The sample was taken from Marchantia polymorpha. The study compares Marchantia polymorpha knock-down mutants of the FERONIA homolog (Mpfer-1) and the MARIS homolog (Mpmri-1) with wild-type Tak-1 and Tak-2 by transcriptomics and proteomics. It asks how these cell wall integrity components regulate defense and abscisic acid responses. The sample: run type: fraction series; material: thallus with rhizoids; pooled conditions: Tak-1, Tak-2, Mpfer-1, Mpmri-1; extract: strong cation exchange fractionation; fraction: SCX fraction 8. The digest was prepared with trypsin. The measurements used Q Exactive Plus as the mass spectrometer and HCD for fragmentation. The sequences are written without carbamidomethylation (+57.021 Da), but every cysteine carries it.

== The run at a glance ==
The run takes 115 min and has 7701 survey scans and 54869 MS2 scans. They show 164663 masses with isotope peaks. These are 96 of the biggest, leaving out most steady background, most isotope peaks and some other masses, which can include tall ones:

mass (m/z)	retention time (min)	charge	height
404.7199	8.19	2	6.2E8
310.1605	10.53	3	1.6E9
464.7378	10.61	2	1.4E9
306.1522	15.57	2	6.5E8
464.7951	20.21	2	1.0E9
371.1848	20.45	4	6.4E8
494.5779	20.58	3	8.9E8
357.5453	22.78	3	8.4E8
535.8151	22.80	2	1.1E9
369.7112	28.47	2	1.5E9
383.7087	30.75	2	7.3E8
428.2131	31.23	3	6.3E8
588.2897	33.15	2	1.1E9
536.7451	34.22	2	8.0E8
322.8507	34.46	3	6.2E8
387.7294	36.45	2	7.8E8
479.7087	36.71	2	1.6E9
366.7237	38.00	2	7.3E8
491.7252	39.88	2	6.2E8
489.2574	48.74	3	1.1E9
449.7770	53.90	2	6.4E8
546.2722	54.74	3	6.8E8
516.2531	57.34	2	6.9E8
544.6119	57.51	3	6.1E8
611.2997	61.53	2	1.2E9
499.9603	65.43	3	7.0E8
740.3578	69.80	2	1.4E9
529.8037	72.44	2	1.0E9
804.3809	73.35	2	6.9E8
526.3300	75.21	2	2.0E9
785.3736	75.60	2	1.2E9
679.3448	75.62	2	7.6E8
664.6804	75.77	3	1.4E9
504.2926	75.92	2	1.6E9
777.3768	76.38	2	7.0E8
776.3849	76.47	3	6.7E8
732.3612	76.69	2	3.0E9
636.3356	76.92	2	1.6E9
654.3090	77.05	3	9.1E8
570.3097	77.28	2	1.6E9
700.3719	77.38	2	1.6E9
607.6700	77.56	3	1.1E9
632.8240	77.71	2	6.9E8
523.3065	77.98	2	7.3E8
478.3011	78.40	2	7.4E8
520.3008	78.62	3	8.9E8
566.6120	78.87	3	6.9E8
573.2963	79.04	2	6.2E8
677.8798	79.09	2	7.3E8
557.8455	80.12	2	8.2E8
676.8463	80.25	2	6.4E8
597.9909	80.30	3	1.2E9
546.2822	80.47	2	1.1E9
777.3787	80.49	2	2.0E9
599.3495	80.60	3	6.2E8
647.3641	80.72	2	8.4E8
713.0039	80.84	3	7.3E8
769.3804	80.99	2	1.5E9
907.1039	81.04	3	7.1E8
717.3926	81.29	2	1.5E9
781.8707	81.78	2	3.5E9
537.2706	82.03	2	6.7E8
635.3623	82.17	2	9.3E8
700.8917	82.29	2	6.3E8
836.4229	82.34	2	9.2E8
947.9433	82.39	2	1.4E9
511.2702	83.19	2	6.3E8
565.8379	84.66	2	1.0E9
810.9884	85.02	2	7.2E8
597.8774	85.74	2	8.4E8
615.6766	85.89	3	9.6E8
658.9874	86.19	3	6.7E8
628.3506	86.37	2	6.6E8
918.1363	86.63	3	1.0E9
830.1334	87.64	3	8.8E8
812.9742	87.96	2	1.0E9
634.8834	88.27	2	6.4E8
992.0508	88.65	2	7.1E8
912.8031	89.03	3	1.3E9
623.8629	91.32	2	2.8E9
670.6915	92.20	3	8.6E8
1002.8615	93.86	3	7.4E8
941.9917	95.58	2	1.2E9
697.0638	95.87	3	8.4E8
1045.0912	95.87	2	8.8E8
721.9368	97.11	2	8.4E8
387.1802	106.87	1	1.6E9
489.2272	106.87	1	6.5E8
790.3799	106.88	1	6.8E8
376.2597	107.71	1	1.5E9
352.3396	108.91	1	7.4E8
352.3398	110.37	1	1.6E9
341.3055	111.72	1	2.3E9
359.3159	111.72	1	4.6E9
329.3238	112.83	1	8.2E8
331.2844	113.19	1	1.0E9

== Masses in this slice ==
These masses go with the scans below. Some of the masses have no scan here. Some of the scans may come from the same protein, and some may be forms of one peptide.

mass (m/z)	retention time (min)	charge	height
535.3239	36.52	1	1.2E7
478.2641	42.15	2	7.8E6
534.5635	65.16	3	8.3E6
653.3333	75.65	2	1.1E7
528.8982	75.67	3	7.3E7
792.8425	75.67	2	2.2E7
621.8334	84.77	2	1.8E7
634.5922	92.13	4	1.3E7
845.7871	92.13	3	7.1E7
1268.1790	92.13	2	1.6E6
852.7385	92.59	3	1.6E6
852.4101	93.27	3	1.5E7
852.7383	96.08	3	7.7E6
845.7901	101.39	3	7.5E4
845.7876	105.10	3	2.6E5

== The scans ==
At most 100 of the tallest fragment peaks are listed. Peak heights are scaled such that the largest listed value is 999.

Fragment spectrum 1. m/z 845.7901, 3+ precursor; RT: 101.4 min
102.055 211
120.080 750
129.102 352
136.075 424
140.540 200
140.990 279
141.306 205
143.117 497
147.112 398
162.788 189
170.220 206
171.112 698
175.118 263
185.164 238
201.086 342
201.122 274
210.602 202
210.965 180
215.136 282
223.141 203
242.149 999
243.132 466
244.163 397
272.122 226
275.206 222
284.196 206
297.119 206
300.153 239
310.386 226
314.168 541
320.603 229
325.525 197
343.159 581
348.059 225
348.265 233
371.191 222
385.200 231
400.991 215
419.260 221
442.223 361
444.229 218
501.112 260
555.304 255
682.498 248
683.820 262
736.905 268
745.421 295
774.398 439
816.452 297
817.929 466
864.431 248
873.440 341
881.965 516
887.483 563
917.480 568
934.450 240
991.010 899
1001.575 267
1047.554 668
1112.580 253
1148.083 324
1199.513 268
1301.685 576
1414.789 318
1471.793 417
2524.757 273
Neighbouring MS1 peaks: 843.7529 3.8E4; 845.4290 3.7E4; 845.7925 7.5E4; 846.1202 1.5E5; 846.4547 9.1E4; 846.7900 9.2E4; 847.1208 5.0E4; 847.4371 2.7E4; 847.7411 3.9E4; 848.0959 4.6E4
Assignment: VAAAEIFAQYGLSDVIAAQNIDKK 99%
Fragment assignments:
147.112  y1
275.206  y2
745.421  y6
816.452  y7
887.483  y8
1301.685  y12
1414.789  y13
1471.793  y14
817.929  y15++
881.965  y16++
917.480  y17++
991.010  y18++
1047.554  y19++
171.112  b2
242.149  b3
442.223  b5
555.304  b6
129.102  y1-H2O
873.440  y16-NH3++
143.117  a2
201.086  internal AE
201.122  internal LS
215.136  internal EI-CO
243.132  internal EI
272.122  internal AAE
284.196  internal VIA
314.168  internal AEI
343.159  internal NID
102.055  immonium E
120.080  immonium F
136.075  immonium Y

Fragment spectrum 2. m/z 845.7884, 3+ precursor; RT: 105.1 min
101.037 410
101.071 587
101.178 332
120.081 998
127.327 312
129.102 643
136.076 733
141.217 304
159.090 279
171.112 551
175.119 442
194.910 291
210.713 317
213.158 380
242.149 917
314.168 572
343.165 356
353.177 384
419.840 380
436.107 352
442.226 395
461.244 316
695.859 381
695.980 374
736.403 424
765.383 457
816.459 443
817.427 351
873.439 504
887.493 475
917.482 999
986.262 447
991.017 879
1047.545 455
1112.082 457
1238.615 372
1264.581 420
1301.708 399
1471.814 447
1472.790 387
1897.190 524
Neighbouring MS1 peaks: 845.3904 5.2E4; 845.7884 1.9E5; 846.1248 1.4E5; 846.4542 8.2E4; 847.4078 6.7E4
The same precursor as scan 1, but 4 min later. Recurring here: that scan's b5, y7, y8, y12, y14, y17++, y18++ and y19++.
Assignment: VAAAEIFAQYGLSDVIAAQNIDKK 90%
Fragment assignments:
816.459  y7
887.493  y8
1301.708  y12
1471.814  y14
736.403  y14++
917.482  y17++
991.017  y18++
1047.545  y19++
1112.082  y20++
171.112  b2
242.149  b3
442.226  b5
129.102  y1-H2O
213.158  internal VI
314.168  internal AEI
101.071  immonium Q
120.081  immonium F
136.076  immonium Y

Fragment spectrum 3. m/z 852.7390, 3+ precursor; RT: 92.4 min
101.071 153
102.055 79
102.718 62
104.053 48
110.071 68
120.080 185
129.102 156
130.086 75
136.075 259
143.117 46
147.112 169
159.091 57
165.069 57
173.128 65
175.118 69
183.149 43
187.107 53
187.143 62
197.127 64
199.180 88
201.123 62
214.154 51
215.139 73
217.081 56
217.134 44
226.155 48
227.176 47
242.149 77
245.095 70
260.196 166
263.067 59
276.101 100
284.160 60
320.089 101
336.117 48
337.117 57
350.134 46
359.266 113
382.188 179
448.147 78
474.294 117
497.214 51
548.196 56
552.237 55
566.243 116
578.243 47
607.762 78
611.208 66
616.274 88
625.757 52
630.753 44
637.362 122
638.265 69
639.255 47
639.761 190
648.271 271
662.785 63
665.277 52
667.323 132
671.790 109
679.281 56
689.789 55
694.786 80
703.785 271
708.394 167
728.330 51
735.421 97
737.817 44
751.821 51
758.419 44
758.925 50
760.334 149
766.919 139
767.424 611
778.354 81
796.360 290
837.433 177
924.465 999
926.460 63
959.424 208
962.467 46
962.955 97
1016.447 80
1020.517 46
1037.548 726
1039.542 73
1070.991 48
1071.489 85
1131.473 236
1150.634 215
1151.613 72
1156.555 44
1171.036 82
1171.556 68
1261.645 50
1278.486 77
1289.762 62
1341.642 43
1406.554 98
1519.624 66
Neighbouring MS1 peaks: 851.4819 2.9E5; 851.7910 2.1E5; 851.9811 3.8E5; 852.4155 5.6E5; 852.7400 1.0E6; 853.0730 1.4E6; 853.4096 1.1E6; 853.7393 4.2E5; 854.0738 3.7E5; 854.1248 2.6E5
Assignment: MIHN[Deamidated]GIEYGDM[Oxidation]QLISEAYDVLK 98%
Fragment assignments:
147.112  y1
260.196  y2
359.266  y3
474.294  y4
637.362  y5
708.394  y6
837.433  y7
924.465  y8
1037.548  y9
1150.634  y10
1156.555  y20++
382.188  b3
497.214  b4
667.323  b6
796.360  b7
959.424  b8
1016.447  b9
1131.473  b10
566.243  b10++
639.761  b11++
1406.554  b12
703.785  b12++
760.334  b13++
129.102  y1-H2O
130.086  y1-NH3
1020.517  y9-NH3
1261.645  y11-NH3
778.354  b7-H2O
630.753  b11-H2O++
694.786  b12-H2O++
751.821  b13-NH3++
217.134  a2
173.128  internal IS-CO
199.180  internal LI-CO
201.123  internal IS
214.154  internal QL-CO
217.081  internal SE
227.176  internal LI
242.149  internal QL
263.067  internal DM[Oxidation]
276.101  internal M[Oxidation]Q
320.089  internal GDM[Oxidation]
336.117  internal YGD
350.134  internal EYG
448.147  internal GDM[Oxidation]Q
101.071  immonium Q
102.055  immonium E
104.053  immonium M
110.071  immonium H
136.075  immonium Y

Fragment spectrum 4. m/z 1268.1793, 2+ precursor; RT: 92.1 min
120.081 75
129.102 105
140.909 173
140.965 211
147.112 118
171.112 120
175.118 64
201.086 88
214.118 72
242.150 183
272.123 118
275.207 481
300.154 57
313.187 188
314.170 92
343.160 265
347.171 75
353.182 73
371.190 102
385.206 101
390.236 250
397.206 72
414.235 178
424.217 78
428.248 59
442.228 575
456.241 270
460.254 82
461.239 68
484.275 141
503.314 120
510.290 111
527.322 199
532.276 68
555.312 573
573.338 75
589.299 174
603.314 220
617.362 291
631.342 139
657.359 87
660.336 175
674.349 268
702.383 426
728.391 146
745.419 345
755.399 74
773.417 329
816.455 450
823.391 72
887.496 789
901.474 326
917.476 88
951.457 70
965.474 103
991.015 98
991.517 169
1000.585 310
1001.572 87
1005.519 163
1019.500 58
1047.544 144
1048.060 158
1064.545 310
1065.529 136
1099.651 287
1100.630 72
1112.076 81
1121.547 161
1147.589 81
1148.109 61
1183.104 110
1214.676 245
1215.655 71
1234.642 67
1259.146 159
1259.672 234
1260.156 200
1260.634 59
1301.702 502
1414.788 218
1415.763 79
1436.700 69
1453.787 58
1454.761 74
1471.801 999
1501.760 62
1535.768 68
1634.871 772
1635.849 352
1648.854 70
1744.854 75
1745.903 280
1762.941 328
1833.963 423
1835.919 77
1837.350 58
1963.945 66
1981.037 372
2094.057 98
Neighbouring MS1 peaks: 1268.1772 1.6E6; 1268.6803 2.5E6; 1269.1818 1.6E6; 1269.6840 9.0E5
Same neutral mass as scan 2, at another charge, but 13 min earlier. Recurring here: that scan's b5, y7, y8, y12, y14, y17++, y18++ and y20++.
Assignment: VAAAEIFAQYGLSDVIAAQNIDKK 99%
Fragment assignments:
147.112  y1
275.207  y2
390.236  y3
503.314  y4
617.362  y5
745.419  y6
816.455  y7
887.496  y8
1000.585  y9
1099.651  y10
1214.676  y11
1301.702  y12
1414.788  y13
1471.801  y14
1634.871  y15
1762.941  y16
1833.963  y17
917.476  y17++
1981.037  y18
991.015  y18++
1112.076  y20++
1147.589  y21++
1183.104  y22++
171.112  b2
242.150  b3
313.187  b4
442.228  b5
555.312  b6
702.383  b7
773.417  b8
901.474  b9
1064.545  b10
1121.547  b11
1234.642  b12
1436.700  b14
1535.768  b15
1648.854  b16
129.102  y1-H2O
728.391  y6-NH3
1453.787  y14-H2O
1454.761  y14-NH3
1745.903  y16-NH3
424.217  b5-H2O
755.399  b8-H2O
414.235  a5
1259.672  prec-NH3++
201.086  internal AE
214.118  internal AAA
272.123  internal AAE
314.170  internal AEI
343.160  internal NID
347.171  internal FAQ
385.206  internal AAEI
460.254  internal IFAQ
461.239  internal AEIF
120.081  immonium F
991.517  y18++ M+1

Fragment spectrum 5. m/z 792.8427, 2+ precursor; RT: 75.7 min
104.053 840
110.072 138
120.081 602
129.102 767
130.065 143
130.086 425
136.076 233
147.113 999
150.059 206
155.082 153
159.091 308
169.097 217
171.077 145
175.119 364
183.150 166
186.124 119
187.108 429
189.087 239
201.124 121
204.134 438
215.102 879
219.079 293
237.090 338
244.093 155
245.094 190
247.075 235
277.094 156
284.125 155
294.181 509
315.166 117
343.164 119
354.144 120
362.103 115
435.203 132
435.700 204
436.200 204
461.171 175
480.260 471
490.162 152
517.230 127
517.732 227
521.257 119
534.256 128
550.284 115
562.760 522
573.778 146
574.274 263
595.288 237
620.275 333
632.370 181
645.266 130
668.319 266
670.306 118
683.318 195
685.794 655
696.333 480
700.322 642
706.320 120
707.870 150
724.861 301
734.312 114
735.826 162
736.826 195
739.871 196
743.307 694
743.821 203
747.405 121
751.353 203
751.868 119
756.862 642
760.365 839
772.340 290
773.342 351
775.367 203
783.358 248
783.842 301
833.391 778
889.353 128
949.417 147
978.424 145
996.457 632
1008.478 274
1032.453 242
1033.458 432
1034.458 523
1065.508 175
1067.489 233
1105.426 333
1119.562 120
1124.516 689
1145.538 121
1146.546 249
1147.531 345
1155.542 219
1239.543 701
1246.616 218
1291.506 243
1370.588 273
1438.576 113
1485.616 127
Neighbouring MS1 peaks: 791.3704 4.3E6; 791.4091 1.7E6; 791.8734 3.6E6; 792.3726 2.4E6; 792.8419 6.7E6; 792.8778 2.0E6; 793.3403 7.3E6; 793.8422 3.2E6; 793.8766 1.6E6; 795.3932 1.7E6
Assignment: VDMDGAYHTDWFK 99%
Fragment assignments:
147.113  y1
294.181  y2
480.260  y3
595.288  y4
696.333  y5
833.391  y6
996.457  y7
1067.489  y8
534.256  y8++
1124.516  y9
562.760  y9++
1239.543  y10
620.275  y10++
1370.588  y11
685.794  y11++
1485.616  y12
743.307  y12++
215.102  b2
461.171  b4
889.353  b8
1105.426  b10
1291.506  b11
1438.576  b12
129.102  y1-H2O
130.086  y1-NH3
734.312  y12-H2O++
187.108  a2
783.842  prec-H2O++
219.079  internal DM-CO
244.093  internal DGA
247.075  internal DM
354.144  internal HTD
362.103  internal DMD
104.053  immonium M
110.072  immonium H
120.081  immonium F
136.076  immonium Y
159.091  immonium W

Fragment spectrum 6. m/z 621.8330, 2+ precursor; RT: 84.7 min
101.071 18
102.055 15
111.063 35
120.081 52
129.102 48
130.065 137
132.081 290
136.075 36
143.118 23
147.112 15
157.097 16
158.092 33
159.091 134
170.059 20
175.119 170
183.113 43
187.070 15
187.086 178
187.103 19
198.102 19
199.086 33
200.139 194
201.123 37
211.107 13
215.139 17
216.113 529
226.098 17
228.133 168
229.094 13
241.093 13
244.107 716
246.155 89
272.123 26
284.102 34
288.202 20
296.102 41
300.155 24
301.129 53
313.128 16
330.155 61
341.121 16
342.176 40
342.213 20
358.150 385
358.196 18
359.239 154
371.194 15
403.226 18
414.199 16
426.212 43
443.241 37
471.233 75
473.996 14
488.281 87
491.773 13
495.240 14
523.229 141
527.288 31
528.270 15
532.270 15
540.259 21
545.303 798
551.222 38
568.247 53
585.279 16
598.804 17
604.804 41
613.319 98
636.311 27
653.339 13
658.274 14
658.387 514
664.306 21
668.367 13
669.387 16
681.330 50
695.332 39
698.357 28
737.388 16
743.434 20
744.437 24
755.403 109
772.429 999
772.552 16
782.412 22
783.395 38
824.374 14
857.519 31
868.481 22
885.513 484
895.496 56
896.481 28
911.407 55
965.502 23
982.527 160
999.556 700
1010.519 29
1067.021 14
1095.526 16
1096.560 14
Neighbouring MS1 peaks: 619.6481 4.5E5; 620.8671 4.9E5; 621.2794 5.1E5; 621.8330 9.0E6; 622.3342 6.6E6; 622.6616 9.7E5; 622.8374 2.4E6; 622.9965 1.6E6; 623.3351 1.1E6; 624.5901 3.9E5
Assignment: GWNLNLGELAR 99%
Fragment assignments:
175.119  y1
246.155  y2
359.239  y3
488.281  y4
545.303  y5
658.387  y6
772.429  y7
885.513  y8
999.556  y9
244.107  b2
358.150  b3
471.233  b4
585.279  b5
698.357  b6
158.092  y1-NH3
342.213  y3-NH3
527.288  y5-H2O
755.403  y7-NH3
868.481  y8-NH3
982.527  y9-NH3
491.773  y9-NH3++
226.098  b2-H2O
341.121  b3-NH3
568.247  b5-NH3
681.330  b6-NH3
216.113  a2
330.155  a3
443.241  a4
613.319  prec-NH3++
187.070  internal GE
200.139  internal NL-CO
228.133  internal NL
300.155  internal LGE
301.129  internal WN
342.176  internal NLN
371.194  internal GELA
414.199  internal NLGE
102.055  immonium E
159.091  immonium W

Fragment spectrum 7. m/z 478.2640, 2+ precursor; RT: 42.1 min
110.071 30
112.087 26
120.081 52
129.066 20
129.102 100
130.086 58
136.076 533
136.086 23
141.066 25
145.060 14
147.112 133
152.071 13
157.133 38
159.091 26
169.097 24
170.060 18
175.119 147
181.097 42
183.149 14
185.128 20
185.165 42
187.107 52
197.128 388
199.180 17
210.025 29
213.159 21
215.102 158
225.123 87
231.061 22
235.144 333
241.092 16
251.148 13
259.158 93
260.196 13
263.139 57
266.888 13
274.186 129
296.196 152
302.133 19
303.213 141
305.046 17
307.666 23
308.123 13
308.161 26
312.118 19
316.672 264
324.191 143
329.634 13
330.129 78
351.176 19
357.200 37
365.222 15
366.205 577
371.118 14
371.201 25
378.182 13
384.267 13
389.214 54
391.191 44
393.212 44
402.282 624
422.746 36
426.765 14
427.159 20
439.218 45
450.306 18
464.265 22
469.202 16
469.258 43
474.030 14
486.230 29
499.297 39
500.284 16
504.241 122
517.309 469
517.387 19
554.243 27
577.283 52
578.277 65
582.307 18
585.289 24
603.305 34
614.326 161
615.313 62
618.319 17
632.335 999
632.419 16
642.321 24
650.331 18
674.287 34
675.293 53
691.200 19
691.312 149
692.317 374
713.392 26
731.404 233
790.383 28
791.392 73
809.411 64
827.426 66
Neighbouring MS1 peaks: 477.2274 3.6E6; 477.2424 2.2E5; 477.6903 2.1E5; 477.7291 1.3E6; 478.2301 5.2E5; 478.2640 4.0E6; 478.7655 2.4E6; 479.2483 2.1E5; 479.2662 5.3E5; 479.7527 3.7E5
Assignment: [Gln->pyro-Glu]-QLVDDVRK 99%
Fragment assignments:
147.112  y1
303.213  y2
402.282  y3
517.309  y4
259.158  y4++
632.335  y5
316.672  y5++
731.404  y6
366.205  y6++
422.746  y7++
225.123  b2
324.191  b3
439.218  b4
554.243  b5
809.411  b7
129.102  y1-H2O
130.086  y1-NH3
499.297  y4-H2O
500.284  y4-NH3
614.326  y5-H2O
615.313  y5-NH3
307.666  y5-H2O++
308.161  y5-NH3++
713.392  y6-H2O
357.200  y6-H2O++
197.128  a2
296.196  a3
469.258  prec-H2O++
185.165  internal LV-CO
187.107  internal VD-CO
213.159  internal LV
215.102  internal VD
231.061  internal DD
330.129  internal VDD
371.201  internal DVR
486.230  internal DDVR
112.087  immonium R-NH3

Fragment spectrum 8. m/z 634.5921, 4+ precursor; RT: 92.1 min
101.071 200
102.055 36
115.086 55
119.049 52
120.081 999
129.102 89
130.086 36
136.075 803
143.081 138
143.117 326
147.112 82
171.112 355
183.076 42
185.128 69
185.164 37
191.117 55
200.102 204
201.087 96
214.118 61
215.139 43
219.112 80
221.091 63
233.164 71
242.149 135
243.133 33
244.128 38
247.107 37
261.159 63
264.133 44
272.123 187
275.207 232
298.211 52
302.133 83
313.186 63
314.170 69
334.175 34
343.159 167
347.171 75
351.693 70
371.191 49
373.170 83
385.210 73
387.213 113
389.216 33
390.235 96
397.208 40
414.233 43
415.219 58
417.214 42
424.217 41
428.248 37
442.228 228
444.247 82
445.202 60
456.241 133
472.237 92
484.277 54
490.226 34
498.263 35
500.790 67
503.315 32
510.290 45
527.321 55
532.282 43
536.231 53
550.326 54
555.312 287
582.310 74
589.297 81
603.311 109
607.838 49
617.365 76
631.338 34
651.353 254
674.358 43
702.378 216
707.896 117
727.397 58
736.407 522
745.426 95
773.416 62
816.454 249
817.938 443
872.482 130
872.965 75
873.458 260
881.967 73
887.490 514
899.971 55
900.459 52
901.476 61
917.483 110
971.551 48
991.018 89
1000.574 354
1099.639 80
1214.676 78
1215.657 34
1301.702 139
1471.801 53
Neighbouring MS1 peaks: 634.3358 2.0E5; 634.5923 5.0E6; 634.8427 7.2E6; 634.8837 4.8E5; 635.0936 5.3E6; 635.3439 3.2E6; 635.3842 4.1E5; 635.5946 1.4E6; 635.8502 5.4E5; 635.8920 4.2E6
The same neutral mass as scan 2, in a different charge state, but 13 min earlier. Shared peaks include that scan's b5, y7, y8, y12, y14, y14++, y17++ and y18++.
Assignment: VAAAEIFAQYGLSDVIAAQNIDKK 99%
Fragment assignments:
147.112  y1
275.207  y2
390.235  y3
503.315  y4
617.365  y5
816.454  y7
887.490  y8
444.247  y8++
1000.574  y9
500.790  y9++
1099.639  y10
550.326  y10++
1214.676  y11
607.838  y11++
1301.702  y12
651.353  y12++
707.896  y13++
1471.801  y14
736.407  y14++
817.938  y15++
881.967  y16++
917.483  y17++
991.018  y18++
171.112  b2
242.149  b3
313.186  b4
442.228  b5
555.312  b6
702.378  b7
773.416  b8
901.476  b9
129.102  y1-H2O
130.086  y1-NH3
872.965  y16-H2O++
873.458  y16-NH3++
424.217  b5-H2O
143.117  a2
414.233  a5
745.426  a8
115.086  internal AA-CO
143.081  internal AA
183.076  internal AE-H2O
185.128  internal IA
191.117  internal FA-CO
200.102  internal AQ
201.087  internal AE
214.118  internal AAA
215.139  internal EI-CO
219.112  internal FA
221.091  internal YG
233.164  internal IF-CO
243.133  internal EI
244.128  internal DK
261.159  internal IF
272.123  internal AAE
302.133  internal SDV
314.170  internal AEI
334.175  internal YGL
343.159  internal NID
347.171  internal FAQ
373.170  internal GLSD
385.210  internal AAEI
415.219  internal LSDV
101.071  immonium Q
102.055  immonium E
120.081  immonium F
136.075  immonium Y

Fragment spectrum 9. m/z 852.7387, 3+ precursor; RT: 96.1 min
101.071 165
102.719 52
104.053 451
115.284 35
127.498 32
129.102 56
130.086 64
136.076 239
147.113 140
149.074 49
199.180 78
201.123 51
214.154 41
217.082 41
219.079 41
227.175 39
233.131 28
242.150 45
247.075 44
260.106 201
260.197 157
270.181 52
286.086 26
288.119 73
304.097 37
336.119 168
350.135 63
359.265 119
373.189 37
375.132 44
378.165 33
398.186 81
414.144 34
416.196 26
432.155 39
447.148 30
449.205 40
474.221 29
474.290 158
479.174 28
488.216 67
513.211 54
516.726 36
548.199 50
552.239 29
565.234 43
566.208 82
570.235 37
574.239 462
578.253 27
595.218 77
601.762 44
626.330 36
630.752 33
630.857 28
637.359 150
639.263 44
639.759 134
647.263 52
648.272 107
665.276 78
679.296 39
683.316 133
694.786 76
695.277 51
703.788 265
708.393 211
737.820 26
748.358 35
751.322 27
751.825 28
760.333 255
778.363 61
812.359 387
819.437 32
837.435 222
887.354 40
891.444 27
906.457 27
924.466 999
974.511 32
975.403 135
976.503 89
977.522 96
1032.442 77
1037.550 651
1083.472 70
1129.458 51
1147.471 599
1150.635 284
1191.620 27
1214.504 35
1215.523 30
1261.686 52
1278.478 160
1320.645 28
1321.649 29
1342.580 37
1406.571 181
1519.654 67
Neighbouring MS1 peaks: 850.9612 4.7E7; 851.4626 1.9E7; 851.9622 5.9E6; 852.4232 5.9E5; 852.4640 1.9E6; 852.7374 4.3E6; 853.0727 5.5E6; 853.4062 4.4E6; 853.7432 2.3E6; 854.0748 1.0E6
The same precursor as scan 3, but 4 min later. A modification may sit on another residue here, which would move the fragments between the two sites. The peaks in common include that scan's y3, y4, y5, y6, y7, y8, y9 and y10.
Assignment: M[Oxidation]IHN[Deamidated]GIEYGDMQLISEAYDVLK 85%; else MIH[Oxidation]N[Deamidated]GIEYGDMQLISEAYDVLK 15%
Fragment assignments (best match):
147.113  y1
260.197  y2
359.265  y3
474.290  y4
637.359  y5
708.393  y6
837.435  y7
924.466  y8
1037.550  y9
1150.635  y10
398.186  b3
513.211  b4
570.235  b5
683.316  b6
812.359  b7
488.216  b8++
1032.442  b9
516.726  b9++
1147.471  b10
574.239  b10++
639.759  b11++
1406.571  b12
703.788  b12++
1519.654  b13
760.333  b13++
129.102  y1-H2O
130.086  y1-NH3
906.457  y8-H2O
748.358  b7-CH4SO
1083.472  b10-CH4SO
1129.458  b10-H2O
565.234  b10-H2O++
630.752  b11-H2O++
1342.580  b12-CH4SO
694.786  b12-H2O++
695.277  b12-NH3++
751.322  b13-H2O++
751.825  b13-NH3++
233.131  a2
199.180  internal LI-CO
201.123  internal IS
214.154  internal QL-CO
217.082  internal SE
219.079  internal DM-CO
227.175  internal LI
242.150  internal QL
247.075  internal DM
260.106  internal MQ
288.119  internal SEA
304.097  internal GDM
336.119  internal YGD
350.135  internal EYG
373.189  internal MQL
375.132  internal DMQ
378.165  internal YDV
432.155  internal GDMQ
449.205  internal AYDV
479.174  internal EAYD
101.071  immonium Q
104.053  immonium M
136.076  immonium Y

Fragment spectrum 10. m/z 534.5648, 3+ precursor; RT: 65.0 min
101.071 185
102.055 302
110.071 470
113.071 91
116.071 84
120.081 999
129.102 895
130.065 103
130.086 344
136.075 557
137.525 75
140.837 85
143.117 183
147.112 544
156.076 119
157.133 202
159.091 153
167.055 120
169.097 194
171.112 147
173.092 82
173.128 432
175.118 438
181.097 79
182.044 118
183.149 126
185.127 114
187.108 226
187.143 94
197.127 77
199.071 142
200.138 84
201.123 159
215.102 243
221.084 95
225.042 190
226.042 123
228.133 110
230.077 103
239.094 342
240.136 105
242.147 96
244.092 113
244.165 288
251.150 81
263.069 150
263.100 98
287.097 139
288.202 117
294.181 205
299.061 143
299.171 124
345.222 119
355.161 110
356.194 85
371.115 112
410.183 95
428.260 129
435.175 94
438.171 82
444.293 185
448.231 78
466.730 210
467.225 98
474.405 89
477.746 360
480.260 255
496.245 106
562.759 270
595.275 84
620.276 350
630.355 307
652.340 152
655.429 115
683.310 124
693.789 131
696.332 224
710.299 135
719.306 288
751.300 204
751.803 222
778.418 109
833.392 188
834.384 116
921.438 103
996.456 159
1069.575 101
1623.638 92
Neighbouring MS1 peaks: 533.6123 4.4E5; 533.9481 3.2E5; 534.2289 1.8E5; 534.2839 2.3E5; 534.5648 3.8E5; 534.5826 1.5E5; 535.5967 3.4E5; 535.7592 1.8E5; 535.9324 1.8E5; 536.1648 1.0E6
Assignment: VDM[Oxidation]DGAYHTDWFK selected as M+1 99%
Fragment assignments:
147.112  y1
294.181  y2
480.260  y3
696.332  y5
833.392  y6
996.456  y7
562.759  y9++
620.276  y10++
693.789  y11++
751.300  y12++
215.102  b2
129.102  y1-H2O
130.086  y1-NH3
719.306  y12-CH4SO++
187.108  a2
244.092  internal DGA
110.071  immonium H
120.081  immonium F
136.075  immonium Y
159.091  immonium W
751.803  y12++ M+1

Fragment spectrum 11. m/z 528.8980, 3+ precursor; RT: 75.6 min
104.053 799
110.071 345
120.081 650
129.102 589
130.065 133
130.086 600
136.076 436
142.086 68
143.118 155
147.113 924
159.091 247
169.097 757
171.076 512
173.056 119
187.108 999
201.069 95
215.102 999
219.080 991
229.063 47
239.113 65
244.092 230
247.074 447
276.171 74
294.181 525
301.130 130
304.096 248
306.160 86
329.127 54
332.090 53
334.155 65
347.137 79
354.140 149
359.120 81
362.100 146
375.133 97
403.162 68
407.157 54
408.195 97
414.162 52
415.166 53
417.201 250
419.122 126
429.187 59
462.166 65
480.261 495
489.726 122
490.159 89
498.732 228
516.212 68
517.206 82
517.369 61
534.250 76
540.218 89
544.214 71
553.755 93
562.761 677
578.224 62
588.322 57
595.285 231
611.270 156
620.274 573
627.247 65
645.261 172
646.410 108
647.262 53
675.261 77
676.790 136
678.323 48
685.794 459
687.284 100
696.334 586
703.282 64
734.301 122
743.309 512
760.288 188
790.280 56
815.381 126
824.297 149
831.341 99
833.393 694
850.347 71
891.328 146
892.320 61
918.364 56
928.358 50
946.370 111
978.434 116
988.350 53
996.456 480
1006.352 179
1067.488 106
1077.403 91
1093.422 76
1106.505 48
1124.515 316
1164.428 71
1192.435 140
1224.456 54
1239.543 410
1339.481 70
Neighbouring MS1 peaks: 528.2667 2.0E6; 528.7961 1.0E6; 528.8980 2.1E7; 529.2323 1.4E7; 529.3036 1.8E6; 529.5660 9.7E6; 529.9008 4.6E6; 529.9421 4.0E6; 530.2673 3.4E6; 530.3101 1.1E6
The same neutral mass as scan 5, at another charge and at about the same time. Shared peaks include scan 5's y8, y8++, y9, y9++, y10, y10++, y11++ and y12++.
Assignment: VDMDGAYHTDWFK 99%
Fragment assignments:
147.113  y1
294.181  y2
480.261  y3
595.285  y4
696.334  y5
833.393  y6
417.201  y6++
996.456  y7
498.732  y7++
1067.488  y8
534.250  y8++
1124.515  y9
562.761  y9++
1239.543  y10
620.274  y10++
685.794  y11++
743.309  y12++
215.102  b2
129.102  y1-H2O
130.086  y1-NH3
276.171  y2-H2O
678.323  y5-H2O
815.381  y6-H2O
408.195  y6-H2O++
489.726  y7-H2O++
1106.505  y9-H2O
553.755  y9-H2O++
611.270  y10-H2O++
676.790  y11-H2O++
734.301  y12-H2O++
544.214  b10-H2O++
187.108  a2
173.056  internal DG
219.080  internal DM-CO
239.113  internal HT
244.092  internal DGA
247.074  internal DM
301.130  internal YH
304.096  internal MDG
306.160  internal WF-CO
334.155  internal WF
354.140  internal HTD
362.100  internal DMD
375.133  internal MDGA
403.162  internal TDW
407.157  internal DGAY
419.122  internal DMDG
429.187  internal GAYH
517.206  internal YHTD
540.218  internal HTDW
104.053  immonium M
110.071  immonium H
120.081  immonium F
136.076  immonium Y
159.091  immonium W

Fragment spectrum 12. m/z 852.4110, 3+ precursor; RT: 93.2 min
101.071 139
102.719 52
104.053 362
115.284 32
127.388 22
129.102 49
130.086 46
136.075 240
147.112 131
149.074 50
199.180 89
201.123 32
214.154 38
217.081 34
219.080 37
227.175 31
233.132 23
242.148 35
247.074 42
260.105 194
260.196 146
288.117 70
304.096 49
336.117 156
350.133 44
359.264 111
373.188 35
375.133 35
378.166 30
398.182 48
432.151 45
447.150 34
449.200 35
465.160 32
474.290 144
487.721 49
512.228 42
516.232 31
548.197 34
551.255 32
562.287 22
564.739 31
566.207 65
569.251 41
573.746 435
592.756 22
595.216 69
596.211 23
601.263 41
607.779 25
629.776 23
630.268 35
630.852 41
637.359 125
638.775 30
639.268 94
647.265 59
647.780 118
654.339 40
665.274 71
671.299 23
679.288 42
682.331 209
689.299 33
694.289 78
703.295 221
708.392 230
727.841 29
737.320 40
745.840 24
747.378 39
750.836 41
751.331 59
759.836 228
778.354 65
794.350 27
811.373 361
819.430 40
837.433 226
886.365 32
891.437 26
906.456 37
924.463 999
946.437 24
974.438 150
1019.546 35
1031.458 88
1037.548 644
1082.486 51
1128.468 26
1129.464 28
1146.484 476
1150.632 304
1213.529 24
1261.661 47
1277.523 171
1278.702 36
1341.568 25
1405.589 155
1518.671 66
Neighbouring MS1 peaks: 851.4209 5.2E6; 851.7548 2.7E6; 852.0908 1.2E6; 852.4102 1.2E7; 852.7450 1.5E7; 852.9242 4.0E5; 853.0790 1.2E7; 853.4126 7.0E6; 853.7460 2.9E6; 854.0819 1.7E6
Compared with scan 9, the neutral mass is about 0.98 Da lighter. The peaks in common include scan 9's y3, y4, y5, y6, y7, y8, y9 and y10. Shifted by that mass, divided by the ion's charge: that scan's b4 to 512.228, b5 to 569.251, b6 to 682.331, b7 to 811.373, b8++ to 487.721.
Assignment: M[Oxidation]IHNGIEYGDMQLISEAYDVLK 99%
Fragment assignments:
147.112  y1
260.196  y2
359.264  y3
474.290  y4
637.359  y5
708.392  y6
837.433  y7
924.463  y8
1037.548  y9
1150.632  y10
398.182  b3
512.228  b4
569.251  b5
682.331  b6
811.373  b7
974.438  b8
487.721  b8++
1031.458  b9
516.232  b9++
1146.484  b10
573.746  b10++
1277.523  b11
639.268  b11++
1405.589  b12
703.295  b12++
1518.671  b13
759.836  b13++
129.102  y1-H2O
130.086  y1-NH3
819.430  y7-H2O
906.456  y8-H2O
1019.546  y9-H2O
1261.661  y11-NH3
747.378  b7-CH4SO
794.350  b7-NH3
1082.486  b10-CH4SO
1128.468  b10-H2O
1129.464  b10-NH3
564.739  b10-H2O++
1213.529  b11-CH4SO
694.289  b12-H2O++
750.836  b13-H2O++
751.331  b13-NH3++
233.132  a2
654.339  a6
946.437  a8
199.180  internal LI-CO
201.123  internal IS
214.154  internal QL-CO
217.081  internal SE
219.080  internal DM-CO
227.175  internal LI
242.148  internal QL
247.074  internal DM
260.105  internal MQ
288.117  internal SEA
304.096  internal GDM
336.117  internal YGD
350.133  internal EYG
373.188  internal MQL
375.133  internal DMQ
378.166  internal YDV
432.151  internal GDMQ
449.200  internal AYDV
465.160  internal EYGD
101.071  immonium Q
104.053  immonium M
136.075  immonium Y

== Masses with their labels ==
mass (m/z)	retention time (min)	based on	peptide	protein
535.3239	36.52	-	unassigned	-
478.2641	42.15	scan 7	[Gln->pyro-Glu]-QLVDDVRK	6-phosphogluconate dehydrogenase, decarboxylating (A0AAF6BSN3)
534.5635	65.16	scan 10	VDM[Oxidation]DGAYHTDWFK selected as M+1	6-phosphogluconate dehydrogenase, decarboxylating (A0AAF6BSN3)
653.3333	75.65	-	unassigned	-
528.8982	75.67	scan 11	VDMDGAYHTDWFK	6-phosphogluconate dehydrogenase, decarboxylating (A0AAF6BSN3)
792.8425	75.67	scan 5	VDMDGAYHTDWFK	6-phosphogluconate dehydrogenase, decarboxylating (A0AAF6BSN3)
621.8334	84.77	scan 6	GWNLNLGELAR	6-phosphogluconate dehydrogenase, decarboxylating (A0AAF6BSN3)
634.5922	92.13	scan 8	VAAAEIFAQYGLSDVIAAQNIDKK	6-phosphogluconate dehydrogenase, decarboxylating (A0AAF6BSN3)
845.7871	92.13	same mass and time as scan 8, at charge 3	VAAAEIFAQYGLSDVIAAQNIDKK	6-phosphogluconate dehydrogenase, decarboxylating (A0AAF6BSN3)
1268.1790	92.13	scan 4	VAAAEIFAQYGLSDVIAAQNIDKK	6-phosphogluconate dehydrogenase, decarboxylating (A0AAF6BSN3)
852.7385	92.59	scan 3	MIHN[Deamidated]GIEYGDM[Oxidation]QLISEAYDVLK	6-phosphogluconate dehydrogenase, decarboxylating (A0AAF6BSN3)
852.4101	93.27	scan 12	M[Oxidation]IHNGIEYGDMQLISEAYDVLK	6-phosphogluconate dehydrogenase, decarboxylating (A0AAF6BSN3)
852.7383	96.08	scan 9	M[Oxidation]IHN[Deamidated]GIEYGDMQLISEAYDVLK (site uncertain)	6-phosphogluconate dehydrogenase, decarboxylating (A0AAF6BSN3)
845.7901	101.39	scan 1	VAAAEIFAQYGLSDVIAAQNIDKK	6-phosphogluconate dehydrogenase, decarboxylating (A0AAF6BSN3)
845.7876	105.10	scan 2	VAAAEIFAQYGLSDVIAAQNIDKK	6-phosphogluconate dehydrogenase, decarboxylating (A0AAF6BSN3)

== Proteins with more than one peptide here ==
- Scans 1, 2, 3, 4, 5, 6, 7, 8, 9, 10, 11 and 12: 5 peptides of 6-phosphogluconate dehydrogenase, decarboxylating (Mp_6g16320, A0AAF6BSN3). These scans cover residues 189-210, 303-334, 359-369 and 467-479 of its 492 residues.